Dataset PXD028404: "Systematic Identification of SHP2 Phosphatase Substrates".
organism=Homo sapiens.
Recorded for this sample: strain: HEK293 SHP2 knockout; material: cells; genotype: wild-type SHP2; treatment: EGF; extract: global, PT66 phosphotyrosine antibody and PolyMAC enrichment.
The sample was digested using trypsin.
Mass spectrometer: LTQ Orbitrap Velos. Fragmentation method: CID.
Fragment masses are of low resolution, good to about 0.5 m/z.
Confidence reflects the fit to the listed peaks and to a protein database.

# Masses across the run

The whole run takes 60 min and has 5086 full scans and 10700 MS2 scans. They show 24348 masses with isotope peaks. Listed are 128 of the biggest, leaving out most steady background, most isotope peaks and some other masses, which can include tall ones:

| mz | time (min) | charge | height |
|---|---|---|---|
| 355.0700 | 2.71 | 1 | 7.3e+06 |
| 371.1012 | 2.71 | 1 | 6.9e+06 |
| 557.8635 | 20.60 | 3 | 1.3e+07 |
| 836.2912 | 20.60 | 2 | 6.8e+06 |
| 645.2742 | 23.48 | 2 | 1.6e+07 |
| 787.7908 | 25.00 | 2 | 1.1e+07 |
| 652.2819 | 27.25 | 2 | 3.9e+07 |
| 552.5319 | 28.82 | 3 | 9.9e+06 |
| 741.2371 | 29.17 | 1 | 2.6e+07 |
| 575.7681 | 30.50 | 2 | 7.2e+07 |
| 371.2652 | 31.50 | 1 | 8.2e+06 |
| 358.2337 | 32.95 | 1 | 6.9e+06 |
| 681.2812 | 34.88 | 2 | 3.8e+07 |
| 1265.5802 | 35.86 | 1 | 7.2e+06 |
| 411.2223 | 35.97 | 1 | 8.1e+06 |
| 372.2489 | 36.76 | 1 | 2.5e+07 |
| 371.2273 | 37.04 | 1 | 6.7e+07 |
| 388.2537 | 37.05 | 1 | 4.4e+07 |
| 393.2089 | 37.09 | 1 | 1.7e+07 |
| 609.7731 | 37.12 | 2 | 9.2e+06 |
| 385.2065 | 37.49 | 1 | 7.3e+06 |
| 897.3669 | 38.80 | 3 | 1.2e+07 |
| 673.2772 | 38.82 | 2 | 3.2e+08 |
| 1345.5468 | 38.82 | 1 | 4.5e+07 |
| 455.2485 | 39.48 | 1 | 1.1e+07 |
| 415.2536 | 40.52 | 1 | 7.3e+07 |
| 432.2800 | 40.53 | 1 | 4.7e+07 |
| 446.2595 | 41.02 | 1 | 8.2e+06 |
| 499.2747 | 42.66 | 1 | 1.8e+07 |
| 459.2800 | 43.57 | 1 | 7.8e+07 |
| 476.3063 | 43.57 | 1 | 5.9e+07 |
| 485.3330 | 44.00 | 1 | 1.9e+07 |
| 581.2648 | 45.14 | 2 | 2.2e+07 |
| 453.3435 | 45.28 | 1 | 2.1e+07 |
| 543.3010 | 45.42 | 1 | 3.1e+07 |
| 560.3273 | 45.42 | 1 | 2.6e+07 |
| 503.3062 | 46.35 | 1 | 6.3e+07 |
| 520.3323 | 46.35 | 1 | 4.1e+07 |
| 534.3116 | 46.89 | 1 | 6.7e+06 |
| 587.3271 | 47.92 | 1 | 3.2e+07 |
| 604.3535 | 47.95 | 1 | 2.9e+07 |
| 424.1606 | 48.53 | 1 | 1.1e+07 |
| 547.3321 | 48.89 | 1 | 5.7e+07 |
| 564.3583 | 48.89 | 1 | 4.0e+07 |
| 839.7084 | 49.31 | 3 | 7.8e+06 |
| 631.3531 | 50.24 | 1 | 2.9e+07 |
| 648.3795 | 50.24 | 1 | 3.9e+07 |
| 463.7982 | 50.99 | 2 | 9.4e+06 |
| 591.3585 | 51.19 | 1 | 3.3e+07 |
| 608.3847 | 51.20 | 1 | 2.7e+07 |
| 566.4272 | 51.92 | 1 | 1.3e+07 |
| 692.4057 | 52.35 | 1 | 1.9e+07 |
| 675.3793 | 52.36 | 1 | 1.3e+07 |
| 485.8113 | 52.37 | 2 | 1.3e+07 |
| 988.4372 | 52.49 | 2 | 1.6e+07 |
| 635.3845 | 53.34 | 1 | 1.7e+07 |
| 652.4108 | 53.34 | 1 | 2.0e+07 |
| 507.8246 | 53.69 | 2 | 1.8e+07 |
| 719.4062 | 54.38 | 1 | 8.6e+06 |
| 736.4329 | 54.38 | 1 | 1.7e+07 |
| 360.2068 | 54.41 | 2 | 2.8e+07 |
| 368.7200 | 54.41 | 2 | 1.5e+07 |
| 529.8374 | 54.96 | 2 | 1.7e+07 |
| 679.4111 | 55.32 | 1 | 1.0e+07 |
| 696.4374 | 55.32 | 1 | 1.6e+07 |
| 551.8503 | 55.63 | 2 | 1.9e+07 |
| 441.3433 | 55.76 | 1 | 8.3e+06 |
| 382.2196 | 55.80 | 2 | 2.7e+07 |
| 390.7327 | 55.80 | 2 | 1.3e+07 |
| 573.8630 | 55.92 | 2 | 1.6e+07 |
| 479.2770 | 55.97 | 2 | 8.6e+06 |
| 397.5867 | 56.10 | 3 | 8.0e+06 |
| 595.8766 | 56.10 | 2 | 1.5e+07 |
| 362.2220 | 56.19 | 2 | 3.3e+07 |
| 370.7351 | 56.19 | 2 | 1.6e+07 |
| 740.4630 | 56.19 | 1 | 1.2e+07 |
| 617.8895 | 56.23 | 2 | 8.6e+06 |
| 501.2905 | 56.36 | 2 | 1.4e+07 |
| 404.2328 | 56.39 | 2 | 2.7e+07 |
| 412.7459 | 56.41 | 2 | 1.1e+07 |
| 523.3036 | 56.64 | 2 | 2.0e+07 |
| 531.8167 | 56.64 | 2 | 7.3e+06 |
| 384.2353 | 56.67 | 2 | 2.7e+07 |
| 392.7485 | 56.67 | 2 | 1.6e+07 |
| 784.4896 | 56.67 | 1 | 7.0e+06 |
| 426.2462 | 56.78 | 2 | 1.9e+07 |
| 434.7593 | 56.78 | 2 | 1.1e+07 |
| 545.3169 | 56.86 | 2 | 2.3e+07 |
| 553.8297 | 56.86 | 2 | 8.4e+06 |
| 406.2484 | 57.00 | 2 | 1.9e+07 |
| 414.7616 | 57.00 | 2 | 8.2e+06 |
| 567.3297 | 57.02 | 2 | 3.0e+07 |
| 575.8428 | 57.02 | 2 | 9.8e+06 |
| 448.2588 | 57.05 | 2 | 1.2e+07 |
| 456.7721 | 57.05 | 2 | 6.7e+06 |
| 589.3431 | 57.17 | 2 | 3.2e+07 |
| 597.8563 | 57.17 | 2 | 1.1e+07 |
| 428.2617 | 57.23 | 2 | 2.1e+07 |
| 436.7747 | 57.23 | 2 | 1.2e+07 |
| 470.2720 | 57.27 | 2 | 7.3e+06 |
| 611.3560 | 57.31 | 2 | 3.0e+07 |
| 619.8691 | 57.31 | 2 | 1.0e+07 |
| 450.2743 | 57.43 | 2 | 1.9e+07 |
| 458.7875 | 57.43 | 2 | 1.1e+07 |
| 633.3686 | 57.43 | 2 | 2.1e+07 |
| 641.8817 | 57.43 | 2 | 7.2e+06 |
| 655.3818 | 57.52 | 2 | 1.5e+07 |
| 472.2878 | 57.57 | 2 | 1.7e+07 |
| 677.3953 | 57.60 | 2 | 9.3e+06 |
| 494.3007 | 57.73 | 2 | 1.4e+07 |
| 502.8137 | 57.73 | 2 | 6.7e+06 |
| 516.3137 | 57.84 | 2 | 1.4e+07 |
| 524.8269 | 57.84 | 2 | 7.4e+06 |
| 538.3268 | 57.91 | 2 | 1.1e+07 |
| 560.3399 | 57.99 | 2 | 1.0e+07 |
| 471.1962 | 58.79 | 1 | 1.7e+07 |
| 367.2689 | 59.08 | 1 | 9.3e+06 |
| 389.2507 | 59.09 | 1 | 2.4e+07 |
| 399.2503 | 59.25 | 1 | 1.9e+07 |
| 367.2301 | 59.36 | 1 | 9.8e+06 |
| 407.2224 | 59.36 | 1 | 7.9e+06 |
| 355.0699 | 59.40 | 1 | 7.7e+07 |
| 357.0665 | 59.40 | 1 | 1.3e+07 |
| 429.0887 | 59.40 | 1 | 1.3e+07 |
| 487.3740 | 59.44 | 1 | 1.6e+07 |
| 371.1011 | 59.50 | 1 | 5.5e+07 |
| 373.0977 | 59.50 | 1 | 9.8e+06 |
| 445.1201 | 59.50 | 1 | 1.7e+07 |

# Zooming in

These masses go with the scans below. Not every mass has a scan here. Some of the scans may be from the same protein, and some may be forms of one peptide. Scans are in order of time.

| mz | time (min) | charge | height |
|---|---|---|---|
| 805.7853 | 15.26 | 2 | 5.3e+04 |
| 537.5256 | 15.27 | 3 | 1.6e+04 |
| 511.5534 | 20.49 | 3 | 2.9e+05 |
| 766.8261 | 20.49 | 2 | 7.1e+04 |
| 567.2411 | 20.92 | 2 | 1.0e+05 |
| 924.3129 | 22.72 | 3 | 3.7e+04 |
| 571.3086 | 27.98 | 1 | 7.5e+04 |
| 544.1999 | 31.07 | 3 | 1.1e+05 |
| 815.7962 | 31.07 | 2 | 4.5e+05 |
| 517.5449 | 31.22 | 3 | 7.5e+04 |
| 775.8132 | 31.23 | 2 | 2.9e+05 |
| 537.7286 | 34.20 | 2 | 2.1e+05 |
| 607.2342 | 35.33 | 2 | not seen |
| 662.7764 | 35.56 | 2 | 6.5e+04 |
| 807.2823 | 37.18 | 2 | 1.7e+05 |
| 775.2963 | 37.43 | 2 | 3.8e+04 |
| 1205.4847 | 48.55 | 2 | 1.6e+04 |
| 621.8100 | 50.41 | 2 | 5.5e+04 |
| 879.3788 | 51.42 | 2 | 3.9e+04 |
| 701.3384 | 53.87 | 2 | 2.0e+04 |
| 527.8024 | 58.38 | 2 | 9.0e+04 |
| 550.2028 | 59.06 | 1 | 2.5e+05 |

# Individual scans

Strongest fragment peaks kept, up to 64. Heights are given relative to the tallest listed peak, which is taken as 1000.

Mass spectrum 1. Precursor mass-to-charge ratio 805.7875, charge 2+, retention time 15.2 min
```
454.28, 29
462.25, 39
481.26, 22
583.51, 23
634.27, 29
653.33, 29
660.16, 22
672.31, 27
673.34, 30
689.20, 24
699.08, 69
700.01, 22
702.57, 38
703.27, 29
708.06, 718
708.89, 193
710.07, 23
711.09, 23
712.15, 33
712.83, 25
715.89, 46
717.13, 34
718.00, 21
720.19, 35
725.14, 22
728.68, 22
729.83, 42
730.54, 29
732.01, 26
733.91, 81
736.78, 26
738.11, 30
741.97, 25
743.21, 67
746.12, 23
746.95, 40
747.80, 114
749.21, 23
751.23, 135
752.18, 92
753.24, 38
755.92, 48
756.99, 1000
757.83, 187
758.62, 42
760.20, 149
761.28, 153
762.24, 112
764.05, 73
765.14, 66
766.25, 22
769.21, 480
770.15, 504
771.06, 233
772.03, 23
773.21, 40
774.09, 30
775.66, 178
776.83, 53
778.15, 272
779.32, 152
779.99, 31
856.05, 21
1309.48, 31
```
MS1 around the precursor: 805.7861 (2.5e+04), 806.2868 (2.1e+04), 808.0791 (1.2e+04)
Best hit: RVES(ph)EES(ph)GDEEGK
Match probability: 0.85
From: Protein phosphatase 1 regulatory subunit 7 (PPP1R7, Q15435)
Assigned peaks:
454.28  b4-H3PO4
462.25  y4
634.27  y6
653.33  a5
703.27  y7-H3PO4
756.99  prec-H3PO4++
1309.48  b11-H3PO4

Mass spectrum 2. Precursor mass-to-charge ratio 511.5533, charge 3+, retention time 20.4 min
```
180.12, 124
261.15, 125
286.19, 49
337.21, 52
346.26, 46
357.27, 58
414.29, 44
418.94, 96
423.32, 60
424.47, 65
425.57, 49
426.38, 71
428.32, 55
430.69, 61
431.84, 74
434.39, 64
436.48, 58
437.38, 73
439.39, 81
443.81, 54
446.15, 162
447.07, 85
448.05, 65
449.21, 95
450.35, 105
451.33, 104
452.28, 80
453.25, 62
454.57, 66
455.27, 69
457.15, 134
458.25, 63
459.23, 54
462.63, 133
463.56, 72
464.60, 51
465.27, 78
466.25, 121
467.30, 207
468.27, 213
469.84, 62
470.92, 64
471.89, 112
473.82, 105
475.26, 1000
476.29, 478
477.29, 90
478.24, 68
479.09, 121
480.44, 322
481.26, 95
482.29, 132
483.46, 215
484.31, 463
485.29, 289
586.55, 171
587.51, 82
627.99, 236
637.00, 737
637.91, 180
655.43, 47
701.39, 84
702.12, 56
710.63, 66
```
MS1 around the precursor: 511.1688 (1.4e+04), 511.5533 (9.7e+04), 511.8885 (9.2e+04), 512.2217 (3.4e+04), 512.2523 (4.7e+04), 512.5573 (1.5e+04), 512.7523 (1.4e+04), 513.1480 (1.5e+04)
Best hit: LM(ox)TGDTY(ph)TAHAGAK
Match probability: 0.95
From: Tyrosine-protein kinase ABL1 (ABL1, P00519) (or a close relative)
Assigned peaks:
261.15  b2
346.26  y4
466.25  y5-NH3
483.46  y5
586.55  y11++
637.00  y12++
655.43  y7

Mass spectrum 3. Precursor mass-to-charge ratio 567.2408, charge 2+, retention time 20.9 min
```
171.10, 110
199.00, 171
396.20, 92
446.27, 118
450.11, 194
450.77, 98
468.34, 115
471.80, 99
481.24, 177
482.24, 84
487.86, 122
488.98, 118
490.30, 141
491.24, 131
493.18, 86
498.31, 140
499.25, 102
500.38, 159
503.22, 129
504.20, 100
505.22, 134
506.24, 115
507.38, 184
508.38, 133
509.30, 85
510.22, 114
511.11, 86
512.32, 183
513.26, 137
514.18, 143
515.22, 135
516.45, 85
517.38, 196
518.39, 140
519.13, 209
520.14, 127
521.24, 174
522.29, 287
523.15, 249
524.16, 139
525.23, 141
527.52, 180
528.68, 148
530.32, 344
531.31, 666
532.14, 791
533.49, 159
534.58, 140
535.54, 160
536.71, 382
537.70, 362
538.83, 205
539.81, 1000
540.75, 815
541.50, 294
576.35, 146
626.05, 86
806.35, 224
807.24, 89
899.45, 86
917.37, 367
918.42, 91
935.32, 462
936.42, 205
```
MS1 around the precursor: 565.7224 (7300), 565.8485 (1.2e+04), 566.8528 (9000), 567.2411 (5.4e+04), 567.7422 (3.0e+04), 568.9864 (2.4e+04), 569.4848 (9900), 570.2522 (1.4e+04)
Best hit: VVETEDAY(ph)K
Match probability: 0.60
Not ruled out: VVET(ph)EDAYK (prob. 0.35)
Positional isomers that this scan does not fully resolve.
From: Ras-related protein Rab-35 (RAB35, Q15286)
Assigned peaks for the first candidate:
171.10  a2
199.00  b2
468.34  y7++
576.35  y4
806.35  y6
807.24  y6 isotope
935.32  y7
936.42  y7 isotope

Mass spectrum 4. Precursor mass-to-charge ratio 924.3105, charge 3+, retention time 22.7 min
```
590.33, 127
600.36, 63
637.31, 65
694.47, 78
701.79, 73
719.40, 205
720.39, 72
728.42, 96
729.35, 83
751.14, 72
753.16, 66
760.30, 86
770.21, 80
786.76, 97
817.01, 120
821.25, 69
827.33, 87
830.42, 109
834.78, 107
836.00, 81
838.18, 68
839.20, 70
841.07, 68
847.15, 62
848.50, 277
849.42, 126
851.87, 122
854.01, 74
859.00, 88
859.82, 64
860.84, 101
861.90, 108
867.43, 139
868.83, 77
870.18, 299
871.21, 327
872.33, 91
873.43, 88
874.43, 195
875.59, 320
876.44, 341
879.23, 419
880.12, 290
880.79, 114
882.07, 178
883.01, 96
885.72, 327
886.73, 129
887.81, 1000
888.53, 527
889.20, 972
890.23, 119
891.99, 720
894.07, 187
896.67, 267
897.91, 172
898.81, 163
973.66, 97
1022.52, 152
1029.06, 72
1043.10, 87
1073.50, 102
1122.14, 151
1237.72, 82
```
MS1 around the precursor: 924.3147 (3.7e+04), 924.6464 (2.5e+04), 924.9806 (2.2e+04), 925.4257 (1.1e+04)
Best hit: AQEAEAQS(ph)EDDDEDT(ph)EEEQGEEK
Match probability: 0.99
From: Nucleolar MIF4G domain-containing protein 1 (NOM1, Q5C9Z4)
Assigned peaks:
590.33  y5
600.36  b6
637.31  y10++
701.79  y11++
719.40  y6
720.39  y6 isotope
728.42  b7
817.01  y13++
830.42  y7-H2O
848.50  y7
849.42  y7 isotope
874.43  y14++
891.99  prec-H3PO4+++
1022.52  y16++
1122.14  y18++
1237.72  y21-H3PO4++

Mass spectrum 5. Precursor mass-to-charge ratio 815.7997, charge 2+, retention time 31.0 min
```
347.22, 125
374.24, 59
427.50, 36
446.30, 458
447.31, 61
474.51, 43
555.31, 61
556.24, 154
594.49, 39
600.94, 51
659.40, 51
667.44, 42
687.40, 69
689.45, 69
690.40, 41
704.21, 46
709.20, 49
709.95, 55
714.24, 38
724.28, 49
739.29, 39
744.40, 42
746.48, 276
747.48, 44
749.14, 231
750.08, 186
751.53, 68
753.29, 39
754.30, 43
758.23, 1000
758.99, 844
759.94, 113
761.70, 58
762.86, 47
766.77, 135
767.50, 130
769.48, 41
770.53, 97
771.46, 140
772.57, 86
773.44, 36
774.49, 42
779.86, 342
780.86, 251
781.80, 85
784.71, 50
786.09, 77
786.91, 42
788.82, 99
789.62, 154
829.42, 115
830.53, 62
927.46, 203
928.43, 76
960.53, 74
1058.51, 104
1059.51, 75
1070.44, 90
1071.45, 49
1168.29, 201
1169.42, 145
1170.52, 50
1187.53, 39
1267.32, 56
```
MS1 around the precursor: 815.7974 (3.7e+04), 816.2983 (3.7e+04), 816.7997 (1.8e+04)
Best hit: QADEEMT(ph)GY(ph)VATR
Match probability: 0.99
From: Mitogen-activated protein kinase 11 (MAPK11, Q15759)
Assigned peaks:
347.22  y3
446.30  y4
447.31  y4 isotope
555.31  b5-H2O
556.24  b5-NH3
594.49  y9++
667.44  y11-H3PO4++
687.40  b6-NH3
689.45  y5
704.21  b6
746.48  y6
747.48  y6 isotope
766.77  prec-H3PO4++
829.42  y7-H3PO4
830.53  y7-H3PO4 isotope
927.46  y7
928.43  y7 isotope
960.53  y8-H3PO4
1058.51  y8
1059.51  y8 isotope
1168.29  b9-NH3
1169.42  b9-NH3 isotope
1187.53  y9
1267.32  b10-NH3

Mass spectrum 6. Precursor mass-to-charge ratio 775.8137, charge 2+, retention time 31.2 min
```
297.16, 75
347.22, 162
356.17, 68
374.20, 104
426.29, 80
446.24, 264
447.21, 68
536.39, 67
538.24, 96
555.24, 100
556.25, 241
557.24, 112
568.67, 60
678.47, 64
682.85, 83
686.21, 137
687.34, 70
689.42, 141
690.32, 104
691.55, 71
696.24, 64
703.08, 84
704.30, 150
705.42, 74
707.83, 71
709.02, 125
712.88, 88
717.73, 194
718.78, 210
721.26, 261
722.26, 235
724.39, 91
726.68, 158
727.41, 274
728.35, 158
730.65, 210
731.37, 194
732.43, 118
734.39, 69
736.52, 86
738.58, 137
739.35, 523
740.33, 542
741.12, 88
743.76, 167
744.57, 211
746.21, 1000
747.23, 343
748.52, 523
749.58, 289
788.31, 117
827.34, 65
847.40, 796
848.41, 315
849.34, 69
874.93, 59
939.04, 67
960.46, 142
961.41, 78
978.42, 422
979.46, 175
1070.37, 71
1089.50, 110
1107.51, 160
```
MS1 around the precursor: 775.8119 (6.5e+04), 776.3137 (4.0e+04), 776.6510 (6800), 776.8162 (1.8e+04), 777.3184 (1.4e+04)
Compared with scan 5, the neutral mass is about 79.97 Da lighter. The peaks in common include scan 5's b6, y3, y4, y5 and y6. Shifted by that mass: that scan's y7 to 847.40, y8 to 978.42, y9 to 1107.51.
Best hit: QADEEMTGY(ph)VATR
Match probability: 0.99
From: Mitogen-activated protein kinase 11 (MAPK11, Q15759)
Assigned peaks:
297.16  b3-H2O
347.22  y3
446.24  y4
447.21  y4 isotope
555.24  b5-H2O
556.25  b5-NH3
557.24  b5-NH3 isotope
686.21  b6-H2O
689.42  y5
704.30  b6
705.42  b6 isotope
746.21  y6
747.23  y6 isotope
788.31  b7-NH3
847.40  y7
848.41  y7 isotope
960.46  y8-H2O
978.42  y8
979.46  y8 isotope
1089.50  y9-H2O
1107.51  y9

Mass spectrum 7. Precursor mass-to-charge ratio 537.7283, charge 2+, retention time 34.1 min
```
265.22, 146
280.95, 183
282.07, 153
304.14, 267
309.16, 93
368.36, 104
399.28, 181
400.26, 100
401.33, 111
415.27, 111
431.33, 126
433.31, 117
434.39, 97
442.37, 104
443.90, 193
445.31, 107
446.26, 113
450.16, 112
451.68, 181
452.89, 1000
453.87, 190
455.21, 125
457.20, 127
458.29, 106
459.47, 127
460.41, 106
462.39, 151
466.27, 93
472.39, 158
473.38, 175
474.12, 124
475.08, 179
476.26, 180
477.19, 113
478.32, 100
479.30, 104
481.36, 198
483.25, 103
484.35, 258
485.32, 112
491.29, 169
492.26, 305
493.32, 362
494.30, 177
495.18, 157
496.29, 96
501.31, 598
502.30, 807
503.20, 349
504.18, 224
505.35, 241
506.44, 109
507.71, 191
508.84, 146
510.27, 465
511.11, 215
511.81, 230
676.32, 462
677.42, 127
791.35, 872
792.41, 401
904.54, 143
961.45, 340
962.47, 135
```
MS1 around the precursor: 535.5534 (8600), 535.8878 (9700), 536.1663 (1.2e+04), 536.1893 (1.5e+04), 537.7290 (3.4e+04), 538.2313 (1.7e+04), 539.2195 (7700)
Best hit: LGLDY(ph)EER
Match probability: 0.99
From: Prohibitin-2 (PHB2, Q99623)
Assigned peaks:
304.14  y2
399.28  b4
415.27  y3-H2O
433.31  y3
452.89  y6++
481.36  y7++
676.32  y4
677.42  y4 isotope
791.35  y5
792.41  y5 isotope
904.54  y6
961.45  y7
962.47  y7 isotope

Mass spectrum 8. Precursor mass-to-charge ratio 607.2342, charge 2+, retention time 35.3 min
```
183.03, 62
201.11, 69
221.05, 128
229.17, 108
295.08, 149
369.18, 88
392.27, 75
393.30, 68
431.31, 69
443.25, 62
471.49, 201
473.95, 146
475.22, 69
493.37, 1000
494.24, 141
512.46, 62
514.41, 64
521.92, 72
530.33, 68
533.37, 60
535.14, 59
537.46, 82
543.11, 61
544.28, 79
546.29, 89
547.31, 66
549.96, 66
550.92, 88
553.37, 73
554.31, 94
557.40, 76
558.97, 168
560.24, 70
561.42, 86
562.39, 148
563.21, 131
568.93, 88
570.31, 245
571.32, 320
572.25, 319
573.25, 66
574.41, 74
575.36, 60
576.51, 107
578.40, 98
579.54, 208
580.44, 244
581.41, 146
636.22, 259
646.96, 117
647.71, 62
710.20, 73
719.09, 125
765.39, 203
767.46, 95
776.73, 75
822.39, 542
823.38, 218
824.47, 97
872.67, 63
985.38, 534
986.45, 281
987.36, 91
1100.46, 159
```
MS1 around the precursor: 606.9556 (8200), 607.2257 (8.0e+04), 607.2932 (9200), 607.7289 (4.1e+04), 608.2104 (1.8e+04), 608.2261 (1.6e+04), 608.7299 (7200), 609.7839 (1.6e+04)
Best hit: IDYGEY(ph)MDK
Match probability: 0.90
From: Single-stranded DNA-binding protein, mitochondrial (SSBP1, Q04837)
Assigned peaks:
201.11  a2
229.17  b2
392.27  b3
431.31  b4-H2O
493.37  y7++
550.92  y8++
560.24  b5-H2O
578.40  b5
636.22  y4
765.39  y5
822.39  y6
823.38  y6 isotope
985.38  y7
986.45  y7 isotope
1100.46  y8

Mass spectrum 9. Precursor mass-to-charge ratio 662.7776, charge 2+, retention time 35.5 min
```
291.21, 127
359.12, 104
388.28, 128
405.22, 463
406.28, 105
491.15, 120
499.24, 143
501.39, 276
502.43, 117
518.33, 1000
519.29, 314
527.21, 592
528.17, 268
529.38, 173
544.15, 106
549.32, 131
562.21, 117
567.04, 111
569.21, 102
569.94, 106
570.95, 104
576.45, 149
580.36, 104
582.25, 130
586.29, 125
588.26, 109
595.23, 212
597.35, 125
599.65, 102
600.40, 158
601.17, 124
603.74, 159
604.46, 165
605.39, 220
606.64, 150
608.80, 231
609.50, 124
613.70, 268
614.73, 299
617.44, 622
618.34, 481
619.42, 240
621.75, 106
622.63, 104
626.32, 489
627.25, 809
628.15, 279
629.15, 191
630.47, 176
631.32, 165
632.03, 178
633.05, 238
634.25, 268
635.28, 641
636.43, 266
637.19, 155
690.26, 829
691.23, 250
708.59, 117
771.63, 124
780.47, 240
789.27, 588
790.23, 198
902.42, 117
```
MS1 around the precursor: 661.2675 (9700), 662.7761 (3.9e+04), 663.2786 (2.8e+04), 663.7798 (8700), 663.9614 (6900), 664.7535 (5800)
Best hit: EGDY(ph)YVLNGSK
Match probability: 0.99
From: Short/branched chain specific acyl-CoA dehydrogenase, mitochondrial (ACADSB, P45954)
Assigned peaks:
291.21  y3
405.22  y4
406.28  y4 isotope
518.33  y5
519.29  y5 isotope
527.21  b4-H2O
528.17  b4-H2O isotope
569.94  y9++
617.44  y6
690.26  b5-H2O
691.23  b5-H2O isotope
780.47  y7
789.27  b6-H2O
790.23  b6-H2O isotope
902.42  b7-H2O

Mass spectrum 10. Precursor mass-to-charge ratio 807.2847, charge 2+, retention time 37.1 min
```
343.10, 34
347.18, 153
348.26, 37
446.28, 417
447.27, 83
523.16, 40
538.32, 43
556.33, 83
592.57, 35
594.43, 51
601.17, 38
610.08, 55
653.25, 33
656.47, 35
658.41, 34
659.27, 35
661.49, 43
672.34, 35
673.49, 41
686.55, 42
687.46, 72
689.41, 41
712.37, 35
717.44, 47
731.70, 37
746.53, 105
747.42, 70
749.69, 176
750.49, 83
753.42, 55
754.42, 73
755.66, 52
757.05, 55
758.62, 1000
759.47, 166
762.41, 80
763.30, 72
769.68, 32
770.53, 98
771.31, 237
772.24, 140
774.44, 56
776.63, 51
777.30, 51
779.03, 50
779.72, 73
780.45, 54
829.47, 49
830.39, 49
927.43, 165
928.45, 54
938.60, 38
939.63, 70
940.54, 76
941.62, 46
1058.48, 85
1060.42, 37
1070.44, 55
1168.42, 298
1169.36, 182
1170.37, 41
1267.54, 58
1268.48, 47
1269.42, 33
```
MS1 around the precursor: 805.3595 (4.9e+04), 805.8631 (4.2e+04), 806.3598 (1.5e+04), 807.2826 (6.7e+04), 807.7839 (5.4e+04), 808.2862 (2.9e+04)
Relative to scan 5, the neutral mass is about 17.03 Da lighter. The peaks in common include that scan's y3, y4, y5, y6, y7 and y8. Shifted by that mass: scan 5's b6 to 687.46.
Best hit: (pyro)-QADEEMT(ph)GY(ph)VATR
Match probability: 0.99
From: Mitogen-activated protein kinase 11 (MAPK11, Q15759)
Assigned peaks:
347.18  y3
446.28  y4
447.27  y4 isotope
538.32  b5-H2O
556.33  b5
672.34  y5-NH3
687.46  b6
689.41  y5
746.53  y6
758.62  prec-H3PO4++
770.53  b7-H3PO4
829.47  y7-H3PO4
927.43  y7
928.45  y7 isotope
1058.48  y8
1070.44  b9-H3PO4
1168.42  b9
1169.36  b9 isotope
1267.54  b10
1268.48  b10 isotope

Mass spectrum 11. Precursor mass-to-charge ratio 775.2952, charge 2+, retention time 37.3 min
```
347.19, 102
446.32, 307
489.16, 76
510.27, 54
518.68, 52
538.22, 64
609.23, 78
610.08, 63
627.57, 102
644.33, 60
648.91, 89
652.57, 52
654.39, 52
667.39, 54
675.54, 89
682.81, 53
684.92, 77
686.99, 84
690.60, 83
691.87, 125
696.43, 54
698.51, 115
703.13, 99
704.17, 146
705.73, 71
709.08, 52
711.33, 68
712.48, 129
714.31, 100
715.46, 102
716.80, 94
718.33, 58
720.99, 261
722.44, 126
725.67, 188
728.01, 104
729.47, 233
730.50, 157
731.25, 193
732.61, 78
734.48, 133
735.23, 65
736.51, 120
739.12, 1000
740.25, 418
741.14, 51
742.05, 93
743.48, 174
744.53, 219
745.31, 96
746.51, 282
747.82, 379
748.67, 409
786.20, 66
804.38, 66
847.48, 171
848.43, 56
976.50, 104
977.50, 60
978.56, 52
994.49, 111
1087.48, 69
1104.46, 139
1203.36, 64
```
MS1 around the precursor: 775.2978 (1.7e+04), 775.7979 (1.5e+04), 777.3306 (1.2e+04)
Against scan 10, this peptide measures about 63.98 Da lighter. Shared peaks include that scan's y3, y4 and y6. Moved by the same mass: scan 10's b9 to 1104.46, b10 to 1203.36, y8 to 994.49.
Best hit: (pyro)-QADEEM(ox)TGY(ph)VATR
Match probability: 0.90
From: Mitogen-activated protein kinase 11 (MAPK11, Q15759)
Assigned peaks:
347.19  y3
446.32  y4
538.22  b5-H2O
675.54  y11-H2O++
746.51  y6
804.38  b7
847.48  y7
848.43  y7 isotope
976.50  y8-H2O
994.49  y8
1087.48  b9-NH3
1104.46  b9
1203.36  b10

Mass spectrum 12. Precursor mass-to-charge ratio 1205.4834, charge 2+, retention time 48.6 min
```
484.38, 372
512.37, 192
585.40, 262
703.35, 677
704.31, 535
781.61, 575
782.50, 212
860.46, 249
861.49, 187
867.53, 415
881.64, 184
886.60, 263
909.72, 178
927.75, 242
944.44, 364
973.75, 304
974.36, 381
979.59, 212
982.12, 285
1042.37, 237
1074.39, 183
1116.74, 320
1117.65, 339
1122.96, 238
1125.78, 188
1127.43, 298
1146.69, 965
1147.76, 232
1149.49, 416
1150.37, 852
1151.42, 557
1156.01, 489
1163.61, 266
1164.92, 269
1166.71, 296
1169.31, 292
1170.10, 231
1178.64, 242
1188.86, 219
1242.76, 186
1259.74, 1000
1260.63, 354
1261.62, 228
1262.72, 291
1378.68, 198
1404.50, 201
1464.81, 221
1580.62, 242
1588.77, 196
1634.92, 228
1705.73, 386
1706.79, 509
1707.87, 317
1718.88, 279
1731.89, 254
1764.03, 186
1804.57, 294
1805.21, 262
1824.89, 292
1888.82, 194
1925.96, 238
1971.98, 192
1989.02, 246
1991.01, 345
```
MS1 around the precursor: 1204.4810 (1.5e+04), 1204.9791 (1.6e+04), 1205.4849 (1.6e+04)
Best hit: unknown

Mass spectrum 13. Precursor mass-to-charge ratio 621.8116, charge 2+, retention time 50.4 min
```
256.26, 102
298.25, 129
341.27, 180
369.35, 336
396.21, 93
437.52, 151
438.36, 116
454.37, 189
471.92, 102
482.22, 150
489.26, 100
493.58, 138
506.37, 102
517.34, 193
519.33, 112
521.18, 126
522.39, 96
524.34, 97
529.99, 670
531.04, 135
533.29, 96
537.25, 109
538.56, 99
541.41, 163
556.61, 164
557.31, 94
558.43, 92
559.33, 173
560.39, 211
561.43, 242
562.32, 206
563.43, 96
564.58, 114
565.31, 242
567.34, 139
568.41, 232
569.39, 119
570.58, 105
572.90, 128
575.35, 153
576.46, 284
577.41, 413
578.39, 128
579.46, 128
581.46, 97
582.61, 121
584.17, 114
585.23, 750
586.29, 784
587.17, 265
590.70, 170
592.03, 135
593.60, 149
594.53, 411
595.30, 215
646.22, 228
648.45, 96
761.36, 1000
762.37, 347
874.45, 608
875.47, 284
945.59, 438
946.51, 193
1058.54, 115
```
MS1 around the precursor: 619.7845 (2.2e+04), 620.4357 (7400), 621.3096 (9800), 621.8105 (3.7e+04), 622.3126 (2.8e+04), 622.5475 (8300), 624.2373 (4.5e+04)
Best hit: LALALDEY(ph)VR
Match probability: 0.99
From: Protein WWC2 (WWC2, Q6AWC2)
Assigned peaks:
256.26  y2-H2O
298.25  b3
341.27  a4
369.35  b4
517.34  y3
529.99  y8++
565.31  y9++
579.46  b6-H2O
646.22  y4
761.36  y5
762.37  y5 isotope
874.45  y6
875.47  y6 isotope
945.59  y7
946.51  y7 isotope
1058.54  y8

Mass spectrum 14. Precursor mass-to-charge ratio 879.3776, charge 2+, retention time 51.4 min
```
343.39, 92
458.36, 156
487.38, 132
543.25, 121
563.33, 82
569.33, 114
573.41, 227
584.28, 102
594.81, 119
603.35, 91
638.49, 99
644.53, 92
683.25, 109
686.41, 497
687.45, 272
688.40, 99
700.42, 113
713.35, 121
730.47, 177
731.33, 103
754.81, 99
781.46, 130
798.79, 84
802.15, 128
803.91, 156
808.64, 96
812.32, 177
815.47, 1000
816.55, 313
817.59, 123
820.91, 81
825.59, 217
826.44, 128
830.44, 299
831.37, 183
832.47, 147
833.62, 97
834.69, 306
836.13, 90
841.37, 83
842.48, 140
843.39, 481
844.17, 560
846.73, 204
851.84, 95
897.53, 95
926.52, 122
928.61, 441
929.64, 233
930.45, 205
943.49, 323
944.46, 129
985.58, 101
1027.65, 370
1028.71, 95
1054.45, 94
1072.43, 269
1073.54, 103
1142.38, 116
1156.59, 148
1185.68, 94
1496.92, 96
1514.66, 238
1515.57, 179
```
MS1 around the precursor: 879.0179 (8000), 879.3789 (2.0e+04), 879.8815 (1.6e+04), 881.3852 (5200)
Best hit: AGDDY(ph)EVLELDDVPK
Match probability: 0.99
From: E3 ubiquitin-protein ligase Praja-2 (PJA2, O43164)
Assigned peaks:
343.39  y3
458.36  y4
573.41  y5
584.28  b5-H2O
686.41  y6
687.45  y6 isotope
700.42  y11++
812.32  b7-H2O
815.47  y7
816.55  y7 isotope
830.44  b7
831.37  b7 isotope
844.17  y14++
928.61  y8
929.64  y8 isotope
943.49  b8
944.46  b8 isotope
1027.65  y9
1028.71  y9 isotope
1054.45  b9-H2O
1072.43  b9
1073.54  b9 isotope
1156.59  y10
1185.68  b10
1514.66  b13 or y12

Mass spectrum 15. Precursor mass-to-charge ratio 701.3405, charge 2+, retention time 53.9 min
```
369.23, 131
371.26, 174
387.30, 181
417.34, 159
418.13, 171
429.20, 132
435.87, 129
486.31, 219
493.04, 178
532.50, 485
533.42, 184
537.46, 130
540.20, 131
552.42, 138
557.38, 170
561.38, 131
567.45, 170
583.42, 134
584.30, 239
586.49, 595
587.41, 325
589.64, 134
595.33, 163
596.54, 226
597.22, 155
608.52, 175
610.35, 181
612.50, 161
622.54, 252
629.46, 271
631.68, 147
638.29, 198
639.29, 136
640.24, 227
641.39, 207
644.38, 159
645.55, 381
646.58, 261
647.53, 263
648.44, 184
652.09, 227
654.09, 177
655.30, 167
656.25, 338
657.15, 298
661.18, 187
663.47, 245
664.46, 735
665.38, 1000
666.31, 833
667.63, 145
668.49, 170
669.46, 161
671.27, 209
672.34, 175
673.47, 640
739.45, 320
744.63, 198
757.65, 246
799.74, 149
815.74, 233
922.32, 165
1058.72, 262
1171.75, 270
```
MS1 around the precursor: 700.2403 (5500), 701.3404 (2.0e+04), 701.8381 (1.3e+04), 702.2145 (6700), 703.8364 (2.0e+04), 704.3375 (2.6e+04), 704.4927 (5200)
Best hit: TELY(ph)AVIDIER
Match probability: 0.99
From: Fibroblast growth factor receptor substrate 2 (FRS2, Q8WU20)
Assigned peaks:
417.34  y3
532.50  y4
533.42  y4 isotope
586.49  y9++
645.55  y5
739.45  b6-H2O
744.63  y6
757.65  b6
815.74  y7
1058.72  y8
1171.75  y9

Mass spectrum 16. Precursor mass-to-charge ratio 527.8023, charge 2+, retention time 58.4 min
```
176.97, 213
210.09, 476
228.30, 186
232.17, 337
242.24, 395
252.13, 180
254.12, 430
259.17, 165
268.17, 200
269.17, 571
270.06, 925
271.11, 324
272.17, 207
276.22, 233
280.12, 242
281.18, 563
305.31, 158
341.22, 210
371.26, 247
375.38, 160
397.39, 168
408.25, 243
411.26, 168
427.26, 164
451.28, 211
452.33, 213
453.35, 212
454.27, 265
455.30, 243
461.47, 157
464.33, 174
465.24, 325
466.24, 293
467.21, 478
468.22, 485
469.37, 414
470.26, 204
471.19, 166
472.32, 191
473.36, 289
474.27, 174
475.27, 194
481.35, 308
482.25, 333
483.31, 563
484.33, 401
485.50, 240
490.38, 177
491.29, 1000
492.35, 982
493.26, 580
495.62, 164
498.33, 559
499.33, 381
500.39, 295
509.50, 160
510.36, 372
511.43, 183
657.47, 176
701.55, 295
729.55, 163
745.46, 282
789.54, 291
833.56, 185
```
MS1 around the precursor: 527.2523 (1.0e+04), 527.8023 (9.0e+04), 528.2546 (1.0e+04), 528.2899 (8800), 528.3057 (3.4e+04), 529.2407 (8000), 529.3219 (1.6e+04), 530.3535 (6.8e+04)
Best hit: not identified

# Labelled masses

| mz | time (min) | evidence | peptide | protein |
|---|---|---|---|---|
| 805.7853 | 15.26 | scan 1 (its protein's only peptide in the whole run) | RVES(ph)EES(ph)GDEEGK | PPP1R7 (rests on one peptide) |
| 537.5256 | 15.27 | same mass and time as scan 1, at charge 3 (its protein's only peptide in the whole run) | RVES(ph)EES(ph)GDEEGK | PPP1R7 (rests on one peptide) |
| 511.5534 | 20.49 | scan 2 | LM(ox)TGDTY(ph)TAHAGAK | ABL1 (or a close relative) |
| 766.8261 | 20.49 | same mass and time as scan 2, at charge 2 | LM(ox)TGDTY(ph)TAHAGAK | ABL1 (or a close relative) |
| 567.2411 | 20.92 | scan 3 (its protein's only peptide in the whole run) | VVETEDAY(ph)K (site uncertain) | RAB35 (rests on one peptide) |
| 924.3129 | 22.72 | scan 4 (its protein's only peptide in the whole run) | AQEAEAQS(ph)EDDDEDT(ph)EEEQGEEK | NOM1 (rests on one peptide) |
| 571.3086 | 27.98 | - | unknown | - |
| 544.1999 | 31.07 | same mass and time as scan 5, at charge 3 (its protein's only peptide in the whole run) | QADEEMT(ph)GY(ph)VATR | MAPK11 (rests on one peptide) |
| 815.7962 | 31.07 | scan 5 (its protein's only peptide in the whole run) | QADEEMT(ph)GY(ph)VATR | MAPK11 (rests on one peptide) |
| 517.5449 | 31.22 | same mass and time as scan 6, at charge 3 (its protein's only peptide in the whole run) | QADEEMTGY(ph)VATR | MAPK11 (rests on one peptide) |
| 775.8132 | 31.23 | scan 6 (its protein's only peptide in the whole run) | QADEEMTGY(ph)VATR | MAPK11 (rests on one peptide) |
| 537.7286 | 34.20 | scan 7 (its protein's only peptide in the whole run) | LGLDY(ph)EER | PHB2 (rests on one peptide) |
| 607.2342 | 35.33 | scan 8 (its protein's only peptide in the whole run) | IDYGEY(ph)MDK | SSBP1 (rests on one peptide) |
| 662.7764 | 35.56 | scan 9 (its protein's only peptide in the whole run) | EGDY(ph)YVLNGSK | ACADSB (rests on one peptide) |
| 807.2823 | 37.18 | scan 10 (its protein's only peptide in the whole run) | (pyro)-QADEEMT(ph)GY(ph)VATR | MAPK11 (rests on one peptide) |
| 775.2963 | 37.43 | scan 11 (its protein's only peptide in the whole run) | (pyro)-QADEEM(ox)TGY(ph)VATR | MAPK11 (rests on one peptide) |
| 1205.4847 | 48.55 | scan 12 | unknown | - |
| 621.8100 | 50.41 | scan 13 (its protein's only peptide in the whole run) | LALALDEY(ph)VR | WWC2 (rests on one peptide) |
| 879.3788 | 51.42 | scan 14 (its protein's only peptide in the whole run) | AGDDY(ph)EVLELDDVPK | PJA2 (rests on one peptide) |
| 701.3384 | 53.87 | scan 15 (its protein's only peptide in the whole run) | TELY(ph)AVIDIER | FRS2 (rests on one peptide) |
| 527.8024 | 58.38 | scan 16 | unknown | - |
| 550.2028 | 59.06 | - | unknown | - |